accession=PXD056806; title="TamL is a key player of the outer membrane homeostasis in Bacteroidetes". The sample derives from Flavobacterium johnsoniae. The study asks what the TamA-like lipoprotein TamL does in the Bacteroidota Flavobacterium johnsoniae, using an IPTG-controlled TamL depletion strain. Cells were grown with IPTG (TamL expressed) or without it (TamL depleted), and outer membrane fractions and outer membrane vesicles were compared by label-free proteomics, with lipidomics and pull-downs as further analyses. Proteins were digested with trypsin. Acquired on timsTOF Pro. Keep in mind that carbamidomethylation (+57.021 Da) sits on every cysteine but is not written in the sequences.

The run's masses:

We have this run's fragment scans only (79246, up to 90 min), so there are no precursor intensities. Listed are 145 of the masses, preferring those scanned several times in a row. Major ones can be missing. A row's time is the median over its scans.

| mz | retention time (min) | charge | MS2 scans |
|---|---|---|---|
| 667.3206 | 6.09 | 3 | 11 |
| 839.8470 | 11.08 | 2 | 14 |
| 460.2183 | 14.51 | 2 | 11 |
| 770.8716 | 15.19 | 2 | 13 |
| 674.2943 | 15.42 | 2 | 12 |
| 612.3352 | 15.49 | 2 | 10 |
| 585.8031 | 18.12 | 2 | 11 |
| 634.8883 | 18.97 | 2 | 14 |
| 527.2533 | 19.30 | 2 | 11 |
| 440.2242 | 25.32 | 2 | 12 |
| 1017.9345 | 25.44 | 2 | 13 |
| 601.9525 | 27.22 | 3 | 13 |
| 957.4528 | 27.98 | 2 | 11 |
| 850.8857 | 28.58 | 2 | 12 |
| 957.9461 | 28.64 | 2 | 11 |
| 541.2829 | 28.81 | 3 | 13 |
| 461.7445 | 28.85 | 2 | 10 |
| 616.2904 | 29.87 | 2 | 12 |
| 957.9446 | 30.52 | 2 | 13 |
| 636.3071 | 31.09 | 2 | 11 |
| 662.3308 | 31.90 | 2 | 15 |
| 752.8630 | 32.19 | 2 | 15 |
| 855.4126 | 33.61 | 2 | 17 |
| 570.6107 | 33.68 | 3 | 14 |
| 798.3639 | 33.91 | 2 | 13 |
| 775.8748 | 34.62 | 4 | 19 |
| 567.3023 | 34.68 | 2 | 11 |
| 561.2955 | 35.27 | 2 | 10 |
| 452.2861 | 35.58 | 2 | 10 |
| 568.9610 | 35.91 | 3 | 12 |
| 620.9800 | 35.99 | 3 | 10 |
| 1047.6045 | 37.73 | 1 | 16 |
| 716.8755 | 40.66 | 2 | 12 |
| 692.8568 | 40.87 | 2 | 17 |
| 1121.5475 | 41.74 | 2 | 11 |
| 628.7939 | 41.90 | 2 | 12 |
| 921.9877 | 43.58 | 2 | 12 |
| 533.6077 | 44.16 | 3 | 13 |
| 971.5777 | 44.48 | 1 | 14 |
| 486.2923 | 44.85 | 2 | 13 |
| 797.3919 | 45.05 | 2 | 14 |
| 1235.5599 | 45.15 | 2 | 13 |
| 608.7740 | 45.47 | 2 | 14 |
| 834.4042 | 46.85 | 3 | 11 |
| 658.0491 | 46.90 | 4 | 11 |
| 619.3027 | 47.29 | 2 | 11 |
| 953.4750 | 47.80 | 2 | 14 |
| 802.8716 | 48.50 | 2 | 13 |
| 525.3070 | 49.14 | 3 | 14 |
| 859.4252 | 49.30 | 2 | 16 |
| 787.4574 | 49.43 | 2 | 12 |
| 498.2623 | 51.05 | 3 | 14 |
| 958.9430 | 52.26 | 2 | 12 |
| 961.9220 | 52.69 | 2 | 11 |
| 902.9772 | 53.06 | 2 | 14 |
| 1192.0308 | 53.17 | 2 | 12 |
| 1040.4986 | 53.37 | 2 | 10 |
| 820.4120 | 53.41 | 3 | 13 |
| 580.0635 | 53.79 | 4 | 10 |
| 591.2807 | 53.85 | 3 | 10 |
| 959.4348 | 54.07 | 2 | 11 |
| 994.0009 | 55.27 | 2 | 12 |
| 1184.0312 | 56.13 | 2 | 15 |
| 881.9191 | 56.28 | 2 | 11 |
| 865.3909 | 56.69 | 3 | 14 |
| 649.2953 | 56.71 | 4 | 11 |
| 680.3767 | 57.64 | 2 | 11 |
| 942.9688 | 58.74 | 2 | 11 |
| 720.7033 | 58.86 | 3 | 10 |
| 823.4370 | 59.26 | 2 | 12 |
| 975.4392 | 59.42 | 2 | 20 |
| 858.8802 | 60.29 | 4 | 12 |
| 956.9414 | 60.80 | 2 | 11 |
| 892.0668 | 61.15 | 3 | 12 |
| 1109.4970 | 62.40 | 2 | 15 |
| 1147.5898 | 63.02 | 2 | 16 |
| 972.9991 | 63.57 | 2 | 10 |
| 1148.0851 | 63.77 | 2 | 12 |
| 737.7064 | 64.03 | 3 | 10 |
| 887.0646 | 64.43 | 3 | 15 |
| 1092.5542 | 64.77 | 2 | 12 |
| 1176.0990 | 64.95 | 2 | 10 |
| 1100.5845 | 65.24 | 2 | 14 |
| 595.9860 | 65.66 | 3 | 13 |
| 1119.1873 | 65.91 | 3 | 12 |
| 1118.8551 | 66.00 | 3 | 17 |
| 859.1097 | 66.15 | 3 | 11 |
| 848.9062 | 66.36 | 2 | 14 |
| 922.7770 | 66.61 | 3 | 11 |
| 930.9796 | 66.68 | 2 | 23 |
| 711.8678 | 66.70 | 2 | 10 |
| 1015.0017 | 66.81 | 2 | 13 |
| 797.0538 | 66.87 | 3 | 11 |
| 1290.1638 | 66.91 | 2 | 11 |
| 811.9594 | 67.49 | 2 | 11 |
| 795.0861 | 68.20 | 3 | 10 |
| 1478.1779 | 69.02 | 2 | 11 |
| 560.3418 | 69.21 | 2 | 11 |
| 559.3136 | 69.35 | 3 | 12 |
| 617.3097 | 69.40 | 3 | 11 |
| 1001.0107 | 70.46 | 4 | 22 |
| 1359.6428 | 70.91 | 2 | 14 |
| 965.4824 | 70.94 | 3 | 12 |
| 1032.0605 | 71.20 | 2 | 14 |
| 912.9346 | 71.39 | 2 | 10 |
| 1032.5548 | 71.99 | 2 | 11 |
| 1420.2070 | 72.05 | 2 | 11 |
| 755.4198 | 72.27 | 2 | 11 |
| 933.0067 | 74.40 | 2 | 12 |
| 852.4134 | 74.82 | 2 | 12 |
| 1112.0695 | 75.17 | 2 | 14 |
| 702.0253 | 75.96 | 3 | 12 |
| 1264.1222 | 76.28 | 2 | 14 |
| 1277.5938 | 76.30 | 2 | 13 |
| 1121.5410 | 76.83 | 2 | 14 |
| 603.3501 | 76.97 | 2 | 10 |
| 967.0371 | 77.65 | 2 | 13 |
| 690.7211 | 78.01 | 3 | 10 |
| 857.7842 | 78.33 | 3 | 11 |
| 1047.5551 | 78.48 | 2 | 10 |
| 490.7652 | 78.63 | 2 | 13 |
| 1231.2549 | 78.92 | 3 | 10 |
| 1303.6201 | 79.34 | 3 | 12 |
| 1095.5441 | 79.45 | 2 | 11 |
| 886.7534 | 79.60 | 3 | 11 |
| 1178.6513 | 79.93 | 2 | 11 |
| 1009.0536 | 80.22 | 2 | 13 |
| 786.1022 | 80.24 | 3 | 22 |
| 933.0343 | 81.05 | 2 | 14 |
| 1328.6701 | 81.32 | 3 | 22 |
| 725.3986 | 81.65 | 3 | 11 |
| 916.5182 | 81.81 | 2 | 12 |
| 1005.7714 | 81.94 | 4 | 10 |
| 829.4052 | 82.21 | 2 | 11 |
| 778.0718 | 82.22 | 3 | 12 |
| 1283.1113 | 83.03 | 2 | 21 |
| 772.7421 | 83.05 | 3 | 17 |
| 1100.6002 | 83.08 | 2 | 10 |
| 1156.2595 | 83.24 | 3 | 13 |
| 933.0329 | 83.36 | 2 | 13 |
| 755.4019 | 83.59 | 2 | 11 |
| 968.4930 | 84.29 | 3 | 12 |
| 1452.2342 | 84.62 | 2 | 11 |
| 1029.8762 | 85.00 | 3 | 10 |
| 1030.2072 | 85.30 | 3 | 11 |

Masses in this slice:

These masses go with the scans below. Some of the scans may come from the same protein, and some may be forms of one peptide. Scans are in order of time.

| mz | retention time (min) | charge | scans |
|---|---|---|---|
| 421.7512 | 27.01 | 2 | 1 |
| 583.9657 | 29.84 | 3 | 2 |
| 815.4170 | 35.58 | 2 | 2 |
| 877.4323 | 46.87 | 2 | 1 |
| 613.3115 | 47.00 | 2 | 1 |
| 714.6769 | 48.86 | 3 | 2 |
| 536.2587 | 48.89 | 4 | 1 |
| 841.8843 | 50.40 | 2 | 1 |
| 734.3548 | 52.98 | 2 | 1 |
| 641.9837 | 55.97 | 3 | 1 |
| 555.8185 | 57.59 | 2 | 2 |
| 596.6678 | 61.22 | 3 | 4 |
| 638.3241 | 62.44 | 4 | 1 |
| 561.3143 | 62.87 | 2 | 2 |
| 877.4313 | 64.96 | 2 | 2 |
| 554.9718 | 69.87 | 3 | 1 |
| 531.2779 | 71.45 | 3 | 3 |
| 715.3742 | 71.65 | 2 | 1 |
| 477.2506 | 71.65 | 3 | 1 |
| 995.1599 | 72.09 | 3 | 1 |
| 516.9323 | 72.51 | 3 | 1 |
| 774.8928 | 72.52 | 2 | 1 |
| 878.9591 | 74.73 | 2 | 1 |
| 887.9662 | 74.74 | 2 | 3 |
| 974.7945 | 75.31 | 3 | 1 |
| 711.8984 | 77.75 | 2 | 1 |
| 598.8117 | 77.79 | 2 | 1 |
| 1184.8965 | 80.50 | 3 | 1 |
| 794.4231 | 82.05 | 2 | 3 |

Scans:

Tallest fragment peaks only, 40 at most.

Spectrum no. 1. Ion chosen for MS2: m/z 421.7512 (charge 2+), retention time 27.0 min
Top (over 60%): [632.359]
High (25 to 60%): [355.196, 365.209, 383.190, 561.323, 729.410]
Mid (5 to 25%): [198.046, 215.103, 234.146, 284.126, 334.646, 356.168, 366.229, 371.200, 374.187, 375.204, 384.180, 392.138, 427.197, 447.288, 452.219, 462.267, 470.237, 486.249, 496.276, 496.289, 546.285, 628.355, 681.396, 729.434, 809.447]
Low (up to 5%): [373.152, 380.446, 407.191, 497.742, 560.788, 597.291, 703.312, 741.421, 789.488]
Candidates, best first:
* IPADVISK (99%)
From: Candidate alpha-glycosidase Glycoside hydrolase family 13 (Fjoh_2593, A5FGP4)
Peak identities: 234.146 = y2 +SK; 561.323 = y5 +DVI; 632.359 = y6 +A; 729.410 = y7 +P; 365.209 = y7(2+); 496.276 = b5; 215.103 = int(DV); 284.126 = int(PAD); 383.190 = int(PADV)

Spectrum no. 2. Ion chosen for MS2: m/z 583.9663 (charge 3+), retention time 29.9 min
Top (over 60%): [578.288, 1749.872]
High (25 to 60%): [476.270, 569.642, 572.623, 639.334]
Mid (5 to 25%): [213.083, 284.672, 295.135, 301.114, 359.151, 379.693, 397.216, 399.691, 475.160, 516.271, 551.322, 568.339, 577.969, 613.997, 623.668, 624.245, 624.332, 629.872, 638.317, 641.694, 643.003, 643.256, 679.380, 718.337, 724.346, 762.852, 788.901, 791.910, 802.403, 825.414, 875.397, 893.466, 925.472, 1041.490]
Candidates, best first:
* KVKPDQNDWYETVK (90%)
From: Candidate alpha-glycosidase Glycoside hydrolase family 13 (Fjoh_2593, A5FGP4)
Peak identities: 476.270 = y4; 639.334 = y5 +Y; 825.414 = y6 +W; 568.339 = b5; 284.672 = b5(2+); 925.472 = b8 +QND; 551.322 = b5-17; 679.380 = b6-17; 397.216 = b7-17(2+); 577.969 = prec-18(3+); 578.288 = prec-17(3+); 1749.872 = prec

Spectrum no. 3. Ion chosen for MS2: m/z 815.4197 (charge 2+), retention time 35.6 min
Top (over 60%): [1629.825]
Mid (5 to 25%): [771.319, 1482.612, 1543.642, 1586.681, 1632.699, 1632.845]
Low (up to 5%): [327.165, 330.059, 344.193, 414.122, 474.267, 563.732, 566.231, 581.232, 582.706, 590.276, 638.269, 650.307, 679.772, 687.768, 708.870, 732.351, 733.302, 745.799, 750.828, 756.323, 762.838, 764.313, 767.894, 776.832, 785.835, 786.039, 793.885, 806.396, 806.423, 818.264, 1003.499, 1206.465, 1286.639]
Candidates, best first:
* TNKPWGTIEENGVGK (90%)
From: Candidate alpha-glycosidase Glycoside hydrolase family 13 (Fjoh_2593, A5FGP4)
Peak identities: 474.267 = y5; 732.351 = y7 +EE; 1003.499 = y10 +GTI; 1286.639 = y12 +PW; 344.193 = b3 +TNK; 327.165 = b3-17; 1629.825 = prec

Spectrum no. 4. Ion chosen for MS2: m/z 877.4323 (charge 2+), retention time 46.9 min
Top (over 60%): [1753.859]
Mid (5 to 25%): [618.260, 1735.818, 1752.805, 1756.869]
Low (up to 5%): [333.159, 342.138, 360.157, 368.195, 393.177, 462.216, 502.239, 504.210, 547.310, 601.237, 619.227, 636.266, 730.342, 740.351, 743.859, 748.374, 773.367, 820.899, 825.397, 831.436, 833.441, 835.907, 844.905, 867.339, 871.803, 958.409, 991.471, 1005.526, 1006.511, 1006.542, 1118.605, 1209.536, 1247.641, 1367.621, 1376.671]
Candidates, best first:
* NSGTFEIESELNKGTK (90%)
From: histidine kinase (SAMN05444388_101500, A0A1M5GP24)
Peak identities: 547.310 = y5; 1005.526 = y9; 1118.605 = y10 +I; 1247.641 = y11 +E; 748.374 = y13(2+) +TF; 360.157 = b4; 636.266 = b6 +FE; 342.138 = b4-18; 618.260 = b6-18; 619.227 = b6-17; 1753.859 = prec

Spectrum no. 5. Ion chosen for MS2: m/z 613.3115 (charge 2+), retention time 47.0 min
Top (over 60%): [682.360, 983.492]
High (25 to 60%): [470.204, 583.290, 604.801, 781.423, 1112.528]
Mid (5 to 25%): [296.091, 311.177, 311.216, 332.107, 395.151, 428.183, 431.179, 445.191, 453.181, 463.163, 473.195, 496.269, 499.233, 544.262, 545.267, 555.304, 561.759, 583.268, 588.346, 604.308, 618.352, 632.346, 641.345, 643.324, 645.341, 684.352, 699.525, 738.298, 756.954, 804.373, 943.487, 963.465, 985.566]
Candidates, best first:
* LESDVVICYK (99%)
From: ribose-phosphate diphosphokinase (SAMN05444388_101815, A0A1M6Q1E4)
Peak identities: 470.204 = y3 +CYK; 583.290 = y4 +I; 682.360 = y5 +V; 781.423 = y6 +V; 983.492 = y8 +SD; 1112.528 = y9 +E; 445.191 = b4; 544.262 = b5 +V; 643.324 = b6 +V; 453.181 = y3-17; 604.308 = prec-18(2+); 604.801 = prec-17(2+); 332.107 = int(ESD); 431.179 = int(ESDV)

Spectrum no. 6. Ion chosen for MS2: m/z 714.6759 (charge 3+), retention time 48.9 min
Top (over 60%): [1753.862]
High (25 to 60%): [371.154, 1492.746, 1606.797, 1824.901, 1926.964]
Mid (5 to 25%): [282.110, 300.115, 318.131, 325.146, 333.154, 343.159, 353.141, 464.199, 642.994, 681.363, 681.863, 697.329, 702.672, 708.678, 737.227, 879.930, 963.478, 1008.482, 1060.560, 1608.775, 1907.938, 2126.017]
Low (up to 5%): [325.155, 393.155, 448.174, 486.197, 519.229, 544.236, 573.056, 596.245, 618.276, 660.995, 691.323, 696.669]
Candidates, best first:
* ESTAFNMAMVEENKGDLKK (90%)
From: histidine kinase (SAMN05444388_101500, A0A1M5GP24)
Peak identities: 1060.560 = y9; 681.363 = y12(2+) +AMV; 1492.746 = y13 +M; 1606.797 = y14 +N; 1753.862 = y15 +F; 1824.901 = y16 +A; 963.478 = y17(2+) +T; 318.131 = b3 +EST; 1907.938 = y17-18; 300.115 = b3-18; 371.154 = b4-18; 708.678 = prec-18(3+); 333.154 = int(AFN); 464.199 = int(AFNM); 681.863 = y12(2+) 13C

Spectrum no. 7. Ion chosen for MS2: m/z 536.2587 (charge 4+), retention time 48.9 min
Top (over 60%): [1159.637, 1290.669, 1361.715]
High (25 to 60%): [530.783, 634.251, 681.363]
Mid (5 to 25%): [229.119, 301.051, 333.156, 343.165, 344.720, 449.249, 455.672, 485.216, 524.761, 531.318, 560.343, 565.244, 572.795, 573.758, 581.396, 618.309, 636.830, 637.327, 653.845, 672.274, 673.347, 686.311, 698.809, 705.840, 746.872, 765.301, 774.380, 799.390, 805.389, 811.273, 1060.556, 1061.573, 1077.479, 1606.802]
The same neutral mass as scan 6, in a different charge state and at about the same time. Recurring here: that scan's y9, y12(2+) and y14.
Candidates, best first:
* ESTAFNMAMVEENKGDLKK (90%)
From: histidine kinase (SAMN05444388_101500, A0A1M5GP24)
Peak identities: 560.343 = y5; 344.720 = y6(2+) +K; 1060.556 = y9 +EEN; 530.783 = y9(2+); 1159.637 = y10 +V; 1290.669 = y11 +M; 1361.715 = y12 +A; 681.363 = y12(2+); 746.872 = y13(2+) +M; 1606.802 = y14 +N; 636.830 = y11-18(2+); 637.327 = y11-17(2+); 229.119 = int(VE); 333.156 = int(AFN)

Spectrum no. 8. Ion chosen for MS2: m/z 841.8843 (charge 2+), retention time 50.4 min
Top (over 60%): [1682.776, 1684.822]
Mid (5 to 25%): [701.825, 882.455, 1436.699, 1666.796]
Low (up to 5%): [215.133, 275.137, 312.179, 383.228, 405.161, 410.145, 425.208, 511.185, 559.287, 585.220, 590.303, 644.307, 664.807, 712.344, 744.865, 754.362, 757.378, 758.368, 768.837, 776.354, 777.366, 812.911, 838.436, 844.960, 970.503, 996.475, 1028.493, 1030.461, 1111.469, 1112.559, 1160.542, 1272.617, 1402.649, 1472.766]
Candidates, best first:
* MDYLYDKVETYDK (90%)
From: Candidate alpha-glycosidase Glycoside hydrolase family 13 (Fjoh_2593, A5FGP4)
Peak identities: 425.208 = y3 +YDK; 754.362 = y6 +VET; 882.455 = y7 +K; 1160.542 = y9 +YD; 1436.699 = y11 +YL; 776.354 = y12(2+) +D; 410.145 = b3 +MDY; 1028.493 = b8; 768.837 = b12(2+); 1682.776 = prec

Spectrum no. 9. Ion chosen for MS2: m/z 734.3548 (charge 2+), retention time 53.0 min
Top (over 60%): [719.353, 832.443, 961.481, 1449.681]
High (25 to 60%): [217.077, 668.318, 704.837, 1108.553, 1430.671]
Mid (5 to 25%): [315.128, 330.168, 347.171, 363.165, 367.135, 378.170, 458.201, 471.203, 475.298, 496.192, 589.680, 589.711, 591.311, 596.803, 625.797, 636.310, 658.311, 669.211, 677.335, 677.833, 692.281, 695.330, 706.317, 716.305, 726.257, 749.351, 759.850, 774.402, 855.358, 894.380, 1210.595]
Candidates, best first:
* NSGTFEIESELNK (90%)
From: histidine kinase (SAMN05444388_101500, A0A1M5GP24)
Peak identities: 719.353 = y6; 832.443 = y7 +I; 961.481 = y8 +E; 1108.553 = y9 +F; 677.335 = y12(2+) +SGT; 749.351 = b7; 668.318 = y12-18(2+); 330.168 = int(IES); 677.833 = y12(2+) 13C

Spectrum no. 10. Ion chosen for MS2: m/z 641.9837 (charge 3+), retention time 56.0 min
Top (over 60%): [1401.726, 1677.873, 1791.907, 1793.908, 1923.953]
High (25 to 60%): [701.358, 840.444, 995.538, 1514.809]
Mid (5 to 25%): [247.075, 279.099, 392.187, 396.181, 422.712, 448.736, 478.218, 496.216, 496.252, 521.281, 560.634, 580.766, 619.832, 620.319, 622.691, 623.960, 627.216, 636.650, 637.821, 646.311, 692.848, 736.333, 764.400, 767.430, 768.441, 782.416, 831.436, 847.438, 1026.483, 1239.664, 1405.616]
Compared with scan 8, the neutral mass is about 241.18 Da heavier. Shifted by that mass: scan 8's y6 to 995.538 (y8 here), y9 to 1401.726 (y11 here), y11 to 1677.873 (y13 here).
Candidates, best first:
* MDYLYDKVETYDKLK (99%)
From: Candidate alpha-glycosidase Glycoside hydrolase family 13 (Fjoh_2593, A5FGP4)
Peak identities: 767.430 = y6; 448.736 = y7(2+) +E; 995.538 = y8 +V; 619.832 = y10(2+) +DK; 1401.726 = y11 +Y; 701.358 = y11(2+); 1514.809 = y12 +L; 1677.873 = y13 +Y; 247.075 = b2 +MD; 692.848 = y11-17(2+)

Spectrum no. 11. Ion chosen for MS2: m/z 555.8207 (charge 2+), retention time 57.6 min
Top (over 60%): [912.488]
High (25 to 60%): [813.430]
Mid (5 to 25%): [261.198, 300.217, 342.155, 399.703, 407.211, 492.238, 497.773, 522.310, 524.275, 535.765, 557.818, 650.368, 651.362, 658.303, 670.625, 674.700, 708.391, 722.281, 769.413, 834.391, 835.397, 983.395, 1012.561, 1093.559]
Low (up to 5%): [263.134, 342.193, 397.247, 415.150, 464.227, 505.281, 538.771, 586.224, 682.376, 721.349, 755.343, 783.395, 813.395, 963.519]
Candidates, best first:
* VVVYQVFTR (99%)
From: Candidate alpha-glycosidase Glycoside hydrolase family 13 (Fjoh_2593, A5FGP4)
Peak identities: 522.310 = y4; 650.368 = y5 +Q; 813.430 = y6 +Y; 407.211 = y6(2+); 912.488 = y7 +V; 505.281 = y4-17; 497.773 = y8-17(2+)

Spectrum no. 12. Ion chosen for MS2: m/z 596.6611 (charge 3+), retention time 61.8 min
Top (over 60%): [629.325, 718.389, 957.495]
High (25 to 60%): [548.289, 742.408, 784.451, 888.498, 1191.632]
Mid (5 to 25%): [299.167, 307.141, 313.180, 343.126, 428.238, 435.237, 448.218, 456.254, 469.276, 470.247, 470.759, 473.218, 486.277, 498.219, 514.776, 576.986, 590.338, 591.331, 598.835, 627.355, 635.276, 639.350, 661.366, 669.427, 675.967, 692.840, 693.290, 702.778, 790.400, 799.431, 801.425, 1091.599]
Candidates, best first:
* KGNSEIIGTGLGLQLCK (99%)
From: histidine kinase (SAMN05444388_101500, A0A1M5GP24)
Peak identities: 307.141 = y2 +CK; 548.289 = y4 +QL; 661.366 = y5 +L; 718.389 = y6 +G; 888.498 = y8 +GL; 629.325 = b6; 742.408 = b7 +I; 799.431 = b8 +G; 957.495 = b10 +TG; 486.277 = y9-18(2+); 514.776 = y10-18(2+); 470.247 = b10-18(2+)

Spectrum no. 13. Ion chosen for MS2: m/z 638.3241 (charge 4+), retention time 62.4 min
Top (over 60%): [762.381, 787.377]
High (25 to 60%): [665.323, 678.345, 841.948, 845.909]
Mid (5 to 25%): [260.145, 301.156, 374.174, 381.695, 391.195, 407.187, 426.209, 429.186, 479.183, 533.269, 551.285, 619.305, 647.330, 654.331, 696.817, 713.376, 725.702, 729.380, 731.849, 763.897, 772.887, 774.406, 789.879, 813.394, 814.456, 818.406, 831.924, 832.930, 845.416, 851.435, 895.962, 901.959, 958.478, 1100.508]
Candidates, best first:
* VNYGVRPDGTKDFPELPAGFDQK (60%)
From: Candidate alpha-glycosidase Glycoside hydrolase family 13 (Fjoh_2593, A5FGP4), if the peptide is right
Peak identities: 665.323 = y6; 762.381 = y7 +P; 381.695 = y7(2+); 551.285 = y10(2+) +PEL; 533.269 = b5; 958.478 = b9; 374.174 = int(FPE); 426.209 = int(RPDG)

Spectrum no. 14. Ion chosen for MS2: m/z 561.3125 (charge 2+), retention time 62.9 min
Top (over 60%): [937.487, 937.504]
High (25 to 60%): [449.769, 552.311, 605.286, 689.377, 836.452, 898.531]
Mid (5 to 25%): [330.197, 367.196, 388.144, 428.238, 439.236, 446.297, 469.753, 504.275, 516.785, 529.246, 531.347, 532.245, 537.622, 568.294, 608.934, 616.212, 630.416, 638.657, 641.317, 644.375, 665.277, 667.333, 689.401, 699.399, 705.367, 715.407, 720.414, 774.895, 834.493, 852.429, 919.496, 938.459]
Candidates, best first:
* AITFENLVSK (90%)
From: histidine kinase (SAMN05444388_101500, A0A1M5GP24)
Peak identities: 446.297 = y4; 689.377 = y6 +EN; 836.452 = y7 +F; 937.504 = y8 +T; 919.496 = y8-18; 516.785 = y9-18(2+); 552.311 = prec-18(2+)

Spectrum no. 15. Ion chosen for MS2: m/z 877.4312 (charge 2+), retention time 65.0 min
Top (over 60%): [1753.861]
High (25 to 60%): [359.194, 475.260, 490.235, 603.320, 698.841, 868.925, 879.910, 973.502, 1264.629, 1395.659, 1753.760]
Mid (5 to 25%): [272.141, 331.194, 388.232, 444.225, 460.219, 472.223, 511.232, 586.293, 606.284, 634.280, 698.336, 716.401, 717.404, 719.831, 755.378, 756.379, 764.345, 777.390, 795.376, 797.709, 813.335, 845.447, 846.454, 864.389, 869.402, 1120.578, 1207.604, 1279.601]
Candidates, best first:
* SSALMGSFQEIQSVNR (99%)
From: Candidate alpha-glycosidase Glycoside hydrolase family 13 (Fjoh_2593, A5FGP4)
Peak identities: 388.232 = y3 +VNR; 475.260 = y4 +S; 603.320 = y5 +Q; 716.401 = y6 +I; 845.447 = y7 +E; 973.502 = y8 +Q; 1120.578 = y9 +F; 1207.604 = y10 +S; 1264.629 = y11 +G; 1395.659 = y12 +M; 698.336 = y12(2+); 359.194 = b4; 490.235 = b5 +M; 634.280 = b7 +GS; 1279.601 = b12; 272.141 = y2-17; 586.293 = y5-17; 472.223 = b5-18; 868.925 = prec-17(2+); 1753.861 = prec

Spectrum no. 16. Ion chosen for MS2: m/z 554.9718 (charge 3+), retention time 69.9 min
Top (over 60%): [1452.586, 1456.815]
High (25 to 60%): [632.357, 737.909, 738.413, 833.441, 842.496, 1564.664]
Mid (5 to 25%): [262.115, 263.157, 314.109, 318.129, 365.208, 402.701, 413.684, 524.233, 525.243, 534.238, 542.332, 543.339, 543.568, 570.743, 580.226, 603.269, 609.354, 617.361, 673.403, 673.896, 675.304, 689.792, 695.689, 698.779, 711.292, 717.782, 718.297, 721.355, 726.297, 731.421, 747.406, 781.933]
Candidates, best first:
* TSEFDLKIPADVISK (90%)
From: Candidate alpha-glycosidase Glycoside hydrolase family 13 (Fjoh_2593, A5FGP4)
Peak identities: 632.357 = y6; 365.208 = y7(2+) +P; 842.496 = y8 +I; 542.332 = y10(2+) +LK; 673.403 = y12(2+) +FD; 737.909 = y13(2+) +E; 318.129 = b3 +TSE; 580.226 = b5 +FD; 1456.815 = y13-18; 675.304 = b6-18; 738.413 = y13(2+) 13C

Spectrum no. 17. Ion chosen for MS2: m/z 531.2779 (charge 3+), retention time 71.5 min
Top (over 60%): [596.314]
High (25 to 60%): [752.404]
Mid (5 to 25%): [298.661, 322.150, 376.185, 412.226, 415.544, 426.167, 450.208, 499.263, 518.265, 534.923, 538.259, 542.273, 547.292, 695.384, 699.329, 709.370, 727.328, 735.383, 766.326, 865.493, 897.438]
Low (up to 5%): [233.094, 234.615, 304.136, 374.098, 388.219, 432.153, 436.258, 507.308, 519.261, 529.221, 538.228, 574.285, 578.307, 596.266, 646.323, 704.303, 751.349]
Candidates, best first:
* TSIFDYIGVPSHQK (90%)
From: Candidate alpha-glycosidase Glycoside hydrolase family 13 (Fjoh_2593, A5FGP4)
Peak identities: 412.226 = y3 +HQK; 499.263 = y4 +S; 596.314 = y5 +P; 298.661 = y5(2+); 695.384 = y6 +V; 752.404 = y7 +G; 865.493 = y8 +I; 727.328 = b6; 897.438 = b8 +IG; 578.307 = y5-18; 735.383 = y7-17; 699.329 = a6; 322.150 = int(PSH); 376.185 = int(IFD); 426.167 = int(FDY); 450.208 = int(PSHQ)

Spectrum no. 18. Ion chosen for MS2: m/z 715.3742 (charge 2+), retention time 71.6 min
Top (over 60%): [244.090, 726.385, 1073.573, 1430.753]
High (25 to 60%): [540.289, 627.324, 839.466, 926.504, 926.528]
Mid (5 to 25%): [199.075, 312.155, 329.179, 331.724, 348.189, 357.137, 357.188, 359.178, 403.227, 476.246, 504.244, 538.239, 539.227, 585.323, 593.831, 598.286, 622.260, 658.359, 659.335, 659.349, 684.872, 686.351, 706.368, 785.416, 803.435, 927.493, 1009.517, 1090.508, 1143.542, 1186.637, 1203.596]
Candidates, best first:
* DQLFSIVSHDLR (99%)
From: histidine kinase (SAMN05444388_101500, A0A1M5GP24)
Peak identities: 403.227 = y3 +DLR; 540.289 = y4 +H; 627.324 = y5 +S; 726.385 = y6 +V; 839.466 = y7 +I; 926.504 = y8 +S; 1073.573 = y9 +F; 1186.637 = y10 +L; 593.831 = y10(2+); 244.090 = b2 +DQ; 504.244 = b4 +LF; 803.435 = b7 +SIV; 585.323 = y10-17(2+); 686.351 = b6-18; 785.416 = b7-18; 1009.517 = b9-18; 329.179 = a3; 476.246 = a4; 706.368 = prec-18(2+); 348.189 = int(LFS)

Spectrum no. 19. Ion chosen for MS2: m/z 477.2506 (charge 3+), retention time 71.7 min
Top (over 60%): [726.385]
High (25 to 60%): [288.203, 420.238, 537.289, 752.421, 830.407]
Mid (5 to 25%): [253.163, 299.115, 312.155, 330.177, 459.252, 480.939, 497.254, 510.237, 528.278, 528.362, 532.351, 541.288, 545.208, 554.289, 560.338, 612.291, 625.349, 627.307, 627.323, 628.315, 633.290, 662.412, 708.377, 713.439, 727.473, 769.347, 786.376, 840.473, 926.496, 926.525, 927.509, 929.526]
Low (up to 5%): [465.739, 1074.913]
The same neutral mass as scan 18, in a different charge state and at about the same time. The peaks in common include scan 18's y5, y6 and y8.
Candidates, best first:
* DQLFSIVSHDLR (99%)
From: histidine kinase (SAMN05444388_101500, A0A1M5GP24)
Peak identities: 288.203 = y2 +LR; 627.323 = y5 +SHD; 726.385 = y6 +V; 420.238 = y7(2+) +I; 926.496 = y8 +S; 537.289 = y9(2+) +F; 628.315 = b11(2+); 708.377 = y6-18; 528.278 = y9-18(2+)

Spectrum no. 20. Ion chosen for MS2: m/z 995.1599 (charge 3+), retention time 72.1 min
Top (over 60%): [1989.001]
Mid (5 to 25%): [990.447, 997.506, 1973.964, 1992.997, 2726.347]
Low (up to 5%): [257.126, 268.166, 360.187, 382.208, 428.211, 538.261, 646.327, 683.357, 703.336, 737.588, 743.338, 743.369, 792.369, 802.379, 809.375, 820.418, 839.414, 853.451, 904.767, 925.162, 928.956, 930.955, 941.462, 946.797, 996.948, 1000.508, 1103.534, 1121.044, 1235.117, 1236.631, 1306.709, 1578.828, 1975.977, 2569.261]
Candidates, best first: none found

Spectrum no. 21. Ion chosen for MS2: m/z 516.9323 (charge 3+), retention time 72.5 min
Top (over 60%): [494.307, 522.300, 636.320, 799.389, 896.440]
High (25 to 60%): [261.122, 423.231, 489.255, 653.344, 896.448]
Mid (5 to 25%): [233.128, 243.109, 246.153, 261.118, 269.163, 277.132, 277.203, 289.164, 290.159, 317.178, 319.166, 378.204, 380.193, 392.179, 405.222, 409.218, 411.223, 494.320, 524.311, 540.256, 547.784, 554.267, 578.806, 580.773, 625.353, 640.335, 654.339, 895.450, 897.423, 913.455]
Candidates, best first:
* HITAVMPYFGWAR (99%)
From: ribose-phosphate diphosphokinase (SAMN05444388_101815, A0A1M6Q1E4)
Peak identities: 246.153 = y2 +AR; 489.255 = y4 +GW; 636.320 = y5 +F; 799.389 = y6 +Y; 896.440 = y7 +P; 423.231 = b4; 522.300 = b5 +V; 653.344 = b6 +M; 913.455 = b8 +PY; 405.222 = b4-18; 895.450 = b8-18; 494.307 = a5; 233.128 = int(PY-28); 261.122 = int(PY)

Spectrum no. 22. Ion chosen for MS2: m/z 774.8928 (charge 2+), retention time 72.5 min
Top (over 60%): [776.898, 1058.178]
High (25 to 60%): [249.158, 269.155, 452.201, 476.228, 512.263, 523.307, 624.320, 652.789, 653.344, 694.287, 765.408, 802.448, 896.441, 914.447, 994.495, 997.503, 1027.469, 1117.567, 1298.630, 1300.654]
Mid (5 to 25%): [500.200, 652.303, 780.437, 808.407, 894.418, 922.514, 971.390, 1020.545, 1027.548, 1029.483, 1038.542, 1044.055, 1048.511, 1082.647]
Candidates, best first:
* HITAVMPYFGWAR (90%)
From: ribose-phosphate diphosphokinase (SAMN05444388_101815, A0A1M6Q1E4)
Peak identities: 896.441 = y7; 1027.469 = y8 +M; 1298.630 = y11 +TAV; 653.344 = b6; 1117.567 = b10

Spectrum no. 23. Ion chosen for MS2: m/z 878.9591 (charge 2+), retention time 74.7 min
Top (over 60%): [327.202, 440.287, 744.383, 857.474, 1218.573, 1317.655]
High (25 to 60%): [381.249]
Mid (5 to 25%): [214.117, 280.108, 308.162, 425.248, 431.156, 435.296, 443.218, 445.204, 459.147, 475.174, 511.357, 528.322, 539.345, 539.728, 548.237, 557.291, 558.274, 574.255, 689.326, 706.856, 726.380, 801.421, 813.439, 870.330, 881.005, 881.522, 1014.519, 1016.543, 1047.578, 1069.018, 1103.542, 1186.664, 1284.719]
Candidates, best first:
* NVILVDDMIDTGGT(-h2o)LAK (70%)
* NVILVDDMIDT(-h2o)GGTLAK (10%)
Too few site-determining ions to place the modification firmly.
From: ribose-phosphate diphosphokinase (SAMN05444388_101815, A0A1M6Q1E4), if the peptide is right
Peak identities (top candidate): 528.322 = y6; 744.383 = y8 +DT; 857.474 = y9 +I; 1103.542 = y11 +DM; 1218.573 = y12 +D; 1317.655 = y13 +V; 214.117 = b2 +NV; 327.202 = b3 +I; 440.287 = b4 +L; 539.345 = b5 +V; 726.380 = y8-18; 706.856 = y14-18(2+); 813.439 = y16-17(2+); 511.357 = a5

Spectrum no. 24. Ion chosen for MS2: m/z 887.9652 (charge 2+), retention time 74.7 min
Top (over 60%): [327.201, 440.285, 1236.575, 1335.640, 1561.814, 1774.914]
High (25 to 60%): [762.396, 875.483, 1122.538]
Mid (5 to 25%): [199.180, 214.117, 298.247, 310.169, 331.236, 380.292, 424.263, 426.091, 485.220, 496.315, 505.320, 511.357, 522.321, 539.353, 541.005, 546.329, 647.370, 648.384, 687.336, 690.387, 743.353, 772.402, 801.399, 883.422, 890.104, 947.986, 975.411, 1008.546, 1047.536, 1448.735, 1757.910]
Candidates, best first:
* NVILVDDMIDTGGTLAK (99%)
From: ribose-phosphate diphosphokinase (SAMN05444388_101815, A0A1M6Q1E4)
Peak identities: 331.236 = y3 +LAK; 546.329 = y6 +GGT; 647.370 = y7 +T; 762.396 = y8 +D; 875.483 = y9 +I; 1236.575 = y12 +DDM; 1335.640 = y13 +V; 1448.735 = y14 +L; 1561.814 = y15 +I; 214.117 = b2 +NV; 327.201 = b3 +I; 440.285 = b4 +L; 539.353 = b5 +V; 772.402 = y15-18(2+); 522.321 = b5-17; 883.422 = b8-17; 511.357 = a5; 1774.914 = prec

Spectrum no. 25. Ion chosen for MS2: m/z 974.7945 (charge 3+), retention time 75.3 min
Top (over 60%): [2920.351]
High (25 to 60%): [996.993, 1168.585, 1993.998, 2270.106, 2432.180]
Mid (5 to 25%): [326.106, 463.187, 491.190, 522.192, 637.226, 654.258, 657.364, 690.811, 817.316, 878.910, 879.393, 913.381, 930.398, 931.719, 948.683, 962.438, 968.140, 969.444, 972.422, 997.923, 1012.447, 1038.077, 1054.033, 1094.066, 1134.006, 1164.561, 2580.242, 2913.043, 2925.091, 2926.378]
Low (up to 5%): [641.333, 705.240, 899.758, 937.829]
Candidates, best first:
* DNNFYYIPNSHFEIPEGDIPLNGEK (90%)
From: Candidate alpha-glycosidase Glycoside hydrolase family 13 (Fjoh_2593, A5FGP4)
Peak identities: 657.364 = y6; 1168.585 = y11; 641.333 = y12(2+) +I; 996.993 = y18(2+); 2432.180 = y21 +YYI; 491.190 = b4; 654.258 = b5 +Y; 817.316 = b6 +Y; 930.398 = b7 +I; 326.106 = b3-18; 637.226 = b5-17; 913.381 = b7-17

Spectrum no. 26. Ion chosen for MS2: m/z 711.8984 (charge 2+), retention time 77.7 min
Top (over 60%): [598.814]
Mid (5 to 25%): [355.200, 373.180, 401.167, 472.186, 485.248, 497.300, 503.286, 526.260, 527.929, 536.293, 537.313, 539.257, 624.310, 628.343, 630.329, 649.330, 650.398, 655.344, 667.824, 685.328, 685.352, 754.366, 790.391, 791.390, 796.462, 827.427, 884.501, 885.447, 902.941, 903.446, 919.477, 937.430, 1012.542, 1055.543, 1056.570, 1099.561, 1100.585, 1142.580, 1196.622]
Candidates, best first:
* ILPSESFIFELK (90%)
From: Candidate alpha-glycosidase Glycoside hydrolase family 13 (Fjoh_2593, A5FGP4)
Peak identities: 796.462 = y6; 1012.542 = y8 +ES; 1099.561 = y9 +S; 1196.622 = y10 +P; 598.814 = y10(2+); 655.344 = y11(2+) +L; 401.167 = int(PSES); 503.286 = int(IFEL)

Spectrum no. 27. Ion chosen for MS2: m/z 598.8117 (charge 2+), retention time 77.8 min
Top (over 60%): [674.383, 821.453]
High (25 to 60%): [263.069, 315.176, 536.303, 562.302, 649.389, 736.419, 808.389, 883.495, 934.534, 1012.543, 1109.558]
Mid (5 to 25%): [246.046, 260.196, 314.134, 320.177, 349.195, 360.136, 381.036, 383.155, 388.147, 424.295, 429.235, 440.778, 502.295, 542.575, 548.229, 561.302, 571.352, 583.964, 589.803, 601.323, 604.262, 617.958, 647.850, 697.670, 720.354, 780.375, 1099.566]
Candidates, best first:
* PSESFIFELK (99%)
From: Candidate alpha-glycosidase Glycoside hydrolase family 13 (Fjoh_2593, A5FGP4)
Peak identities: 260.196 = y2 +LK; 536.303 = y4 +FE; 649.389 = y5 +I; 883.495 = y7 +SF; 1012.543 = y8 +E; 1099.566 = y9 +S; 314.134 = b3 +PSE; 548.229 = b5 +SF; 808.389 = b7 +IF; 383.155 = b4-18; 589.803 = prec-18(2+)

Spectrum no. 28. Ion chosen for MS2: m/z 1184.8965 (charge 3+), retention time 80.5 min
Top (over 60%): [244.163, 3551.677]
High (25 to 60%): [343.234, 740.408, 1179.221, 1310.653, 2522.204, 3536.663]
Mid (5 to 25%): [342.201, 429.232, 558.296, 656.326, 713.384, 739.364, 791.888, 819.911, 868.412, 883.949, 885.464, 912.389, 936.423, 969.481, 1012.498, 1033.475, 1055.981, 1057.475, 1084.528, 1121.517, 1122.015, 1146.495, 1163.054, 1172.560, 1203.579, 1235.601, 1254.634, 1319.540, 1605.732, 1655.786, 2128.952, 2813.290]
Candidates, best first: unidentified
Some peaks fit a peptide that may have been co-isolated: DLLSFYEYDGDNGPVVQGSALGGLNNDPNWVPK, charge 3, m/z 1184.23; its peaks: 244.163 = y2; 342.201 = b3; 343.234 = y3; 429.232 = b4; 739.364 = b6; 740.408 = y6; 868.412 = b7; 969.481 = y8; 1146.495 = b9; 1310.653 = y12

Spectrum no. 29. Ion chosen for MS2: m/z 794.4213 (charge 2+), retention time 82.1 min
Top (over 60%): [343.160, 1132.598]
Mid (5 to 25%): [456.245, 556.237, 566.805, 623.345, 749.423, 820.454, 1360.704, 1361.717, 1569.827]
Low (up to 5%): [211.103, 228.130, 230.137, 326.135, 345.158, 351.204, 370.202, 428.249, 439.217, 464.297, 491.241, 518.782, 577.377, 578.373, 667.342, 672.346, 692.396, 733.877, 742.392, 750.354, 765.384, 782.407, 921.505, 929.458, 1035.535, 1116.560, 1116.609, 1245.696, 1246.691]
Candidates, best first:
* NEVIKQQPFDLEK (45%)
From: Uncharacterized protein (Fjoh_4369, A5FBP3), if the peptide is right
Peak identities: 1132.598 = y9; 566.805 = y9(2+); 623.345 = y10(2+) +I; 343.160 = b3 +NEV; 456.245 = b4 +I; 326.135 = b3-17; 439.217 = b4-17; 428.249 = a4

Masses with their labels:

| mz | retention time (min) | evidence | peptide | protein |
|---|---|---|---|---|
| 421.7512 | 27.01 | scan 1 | IPADVISK | Candidate alpha-glycosidase Glycoside hydrolase family 13 (A5FGP4) |
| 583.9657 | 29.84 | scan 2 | KVKPDQNDWYETVK | Candidate alpha-glycosidase Glycoside hydrolase family 13 (A5FGP4) |
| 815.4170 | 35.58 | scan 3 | TNKPWGTIEENGVGK | Candidate alpha-glycosidase Glycoside hydrolase family 13 (A5FGP4) |
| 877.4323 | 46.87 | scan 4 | NSGTFEIESELNKGTK | histidine kinase (A0A1M5GP24) |
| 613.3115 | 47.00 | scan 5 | LESDVVICYK | ribose-phosphate diphosphokinase (A0A1M6Q1E4) |
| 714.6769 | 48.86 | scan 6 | ESTAFNMAMVEENKGDLKK | histidine kinase (A0A1M5GP24) |
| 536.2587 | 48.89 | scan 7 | ESTAFNMAMVEENKGDLKK | histidine kinase (A0A1M5GP24) |
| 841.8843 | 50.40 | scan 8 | MDYLYDKVETYDK | Candidate alpha-glycosidase Glycoside hydrolase family 13 (A5FGP4) |
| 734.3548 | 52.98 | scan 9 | NSGTFEIESELNK | histidine kinase (A0A1M5GP24) |
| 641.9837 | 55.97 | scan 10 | MDYLYDKVETYDKLK | Candidate alpha-glycosidase Glycoside hydrolase family 13 (A5FGP4) |
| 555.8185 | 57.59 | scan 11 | VVVYQVFTR | Candidate alpha-glycosidase Glycoside hydrolase family 13 (A5FGP4) |
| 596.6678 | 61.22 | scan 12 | KGNSEIIGTGLGLQLCK | histidine kinase (A0A1M5GP24) |
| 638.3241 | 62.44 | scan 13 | VNYGVRPDGTKDFPELPAGFDQK (uncertain) | Candidate alpha-glycosidase Glycoside hydrolase family 13 (A5FGP4), if the peptide is right |
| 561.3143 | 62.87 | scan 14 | AITFENLVSK | histidine kinase (A0A1M5GP24) |
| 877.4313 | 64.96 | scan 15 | SSALMGSFQEIQSVNR | Candidate alpha-glycosidase Glycoside hydrolase family 13 (A5FGP4) |
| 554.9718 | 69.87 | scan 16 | TSEFDLKIPADVISK | Candidate alpha-glycosidase Glycoside hydrolase family 13 (A5FGP4) |
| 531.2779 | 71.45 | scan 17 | TSIFDYIGVPSHQK | Candidate alpha-glycosidase Glycoside hydrolase family 13 (A5FGP4) |
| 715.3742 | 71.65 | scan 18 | DQLFSIVSHDLR | histidine kinase (A0A1M5GP24) |
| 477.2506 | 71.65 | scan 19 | DQLFSIVSHDLR | histidine kinase (A0A1M5GP24) |
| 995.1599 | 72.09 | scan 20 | no label | - |
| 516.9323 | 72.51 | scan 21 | HITAVMPYFGWAR | ribose-phosphate diphosphokinase (A0A1M6Q1E4) |
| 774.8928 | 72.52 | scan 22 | HITAVMPYFGWAR | ribose-phosphate diphosphokinase (A0A1M6Q1E4) |
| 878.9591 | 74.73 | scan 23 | NVILVDDMIDTGGT(-h2o)LAK (uncertain) | ribose-phosphate diphosphokinase (A0A1M6Q1E4), if the peptide is right |
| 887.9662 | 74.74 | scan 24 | NVILVDDMIDTGGTLAK | ribose-phosphate diphosphokinase (A0A1M6Q1E4) |
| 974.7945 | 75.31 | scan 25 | DNNFYYIPNSHFEIPEGDIPLNGEK | Candidate alpha-glycosidase Glycoside hydrolase family 13 (A5FGP4) |
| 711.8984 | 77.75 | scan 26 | ILPSESFIFELK | Candidate alpha-glycosidase Glycoside hydrolase family 13 (A5FGP4) |
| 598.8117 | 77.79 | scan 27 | PSESFIFELK | Candidate alpha-glycosidase Glycoside hydrolase family 13 (A5FGP4) |
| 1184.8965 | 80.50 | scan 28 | no label | - |
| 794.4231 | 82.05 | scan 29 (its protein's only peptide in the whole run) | NEVIKQQPFDLEK (only a guess) | Uncharacterized protein (A5FBP3), if the peptide is right (rests on one peptide) |

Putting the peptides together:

- Scans 1, 2, 3, 8, 10, 11, 15, 16, 17, 25, 26 and 27: 12 peptides of Candidate alpha-glycosidase Glycoside hydrolase family 13 (Fjoh_2593, A5FGP4). These scans cover residues 26-34, 42-56, 186-210, 232-245, 352-366, 455-468, 501-516, 549-563 and 598-609 of its 610 residues. Scan 13 may belong here too.
- Scans 4, 6, 7, 9, 12, 14, 18 and 19: 6 peptides of histidine kinase (SAMN05444388_101500, A0A1M5GP24). These scans cover residues 234-252, 352-363, 448-457, 530-546 and 552-567 of its 576 residues.
- Scans 5, 21, 22 and 24: 3 peptides of ribose-phosphate diphosphokinase (SAMN05444388_101815, A0A1M6Q1E4). These scans cover residues 87-99, 186-195 and 216-232 of its 313 residues. Scan 23 may belong here too.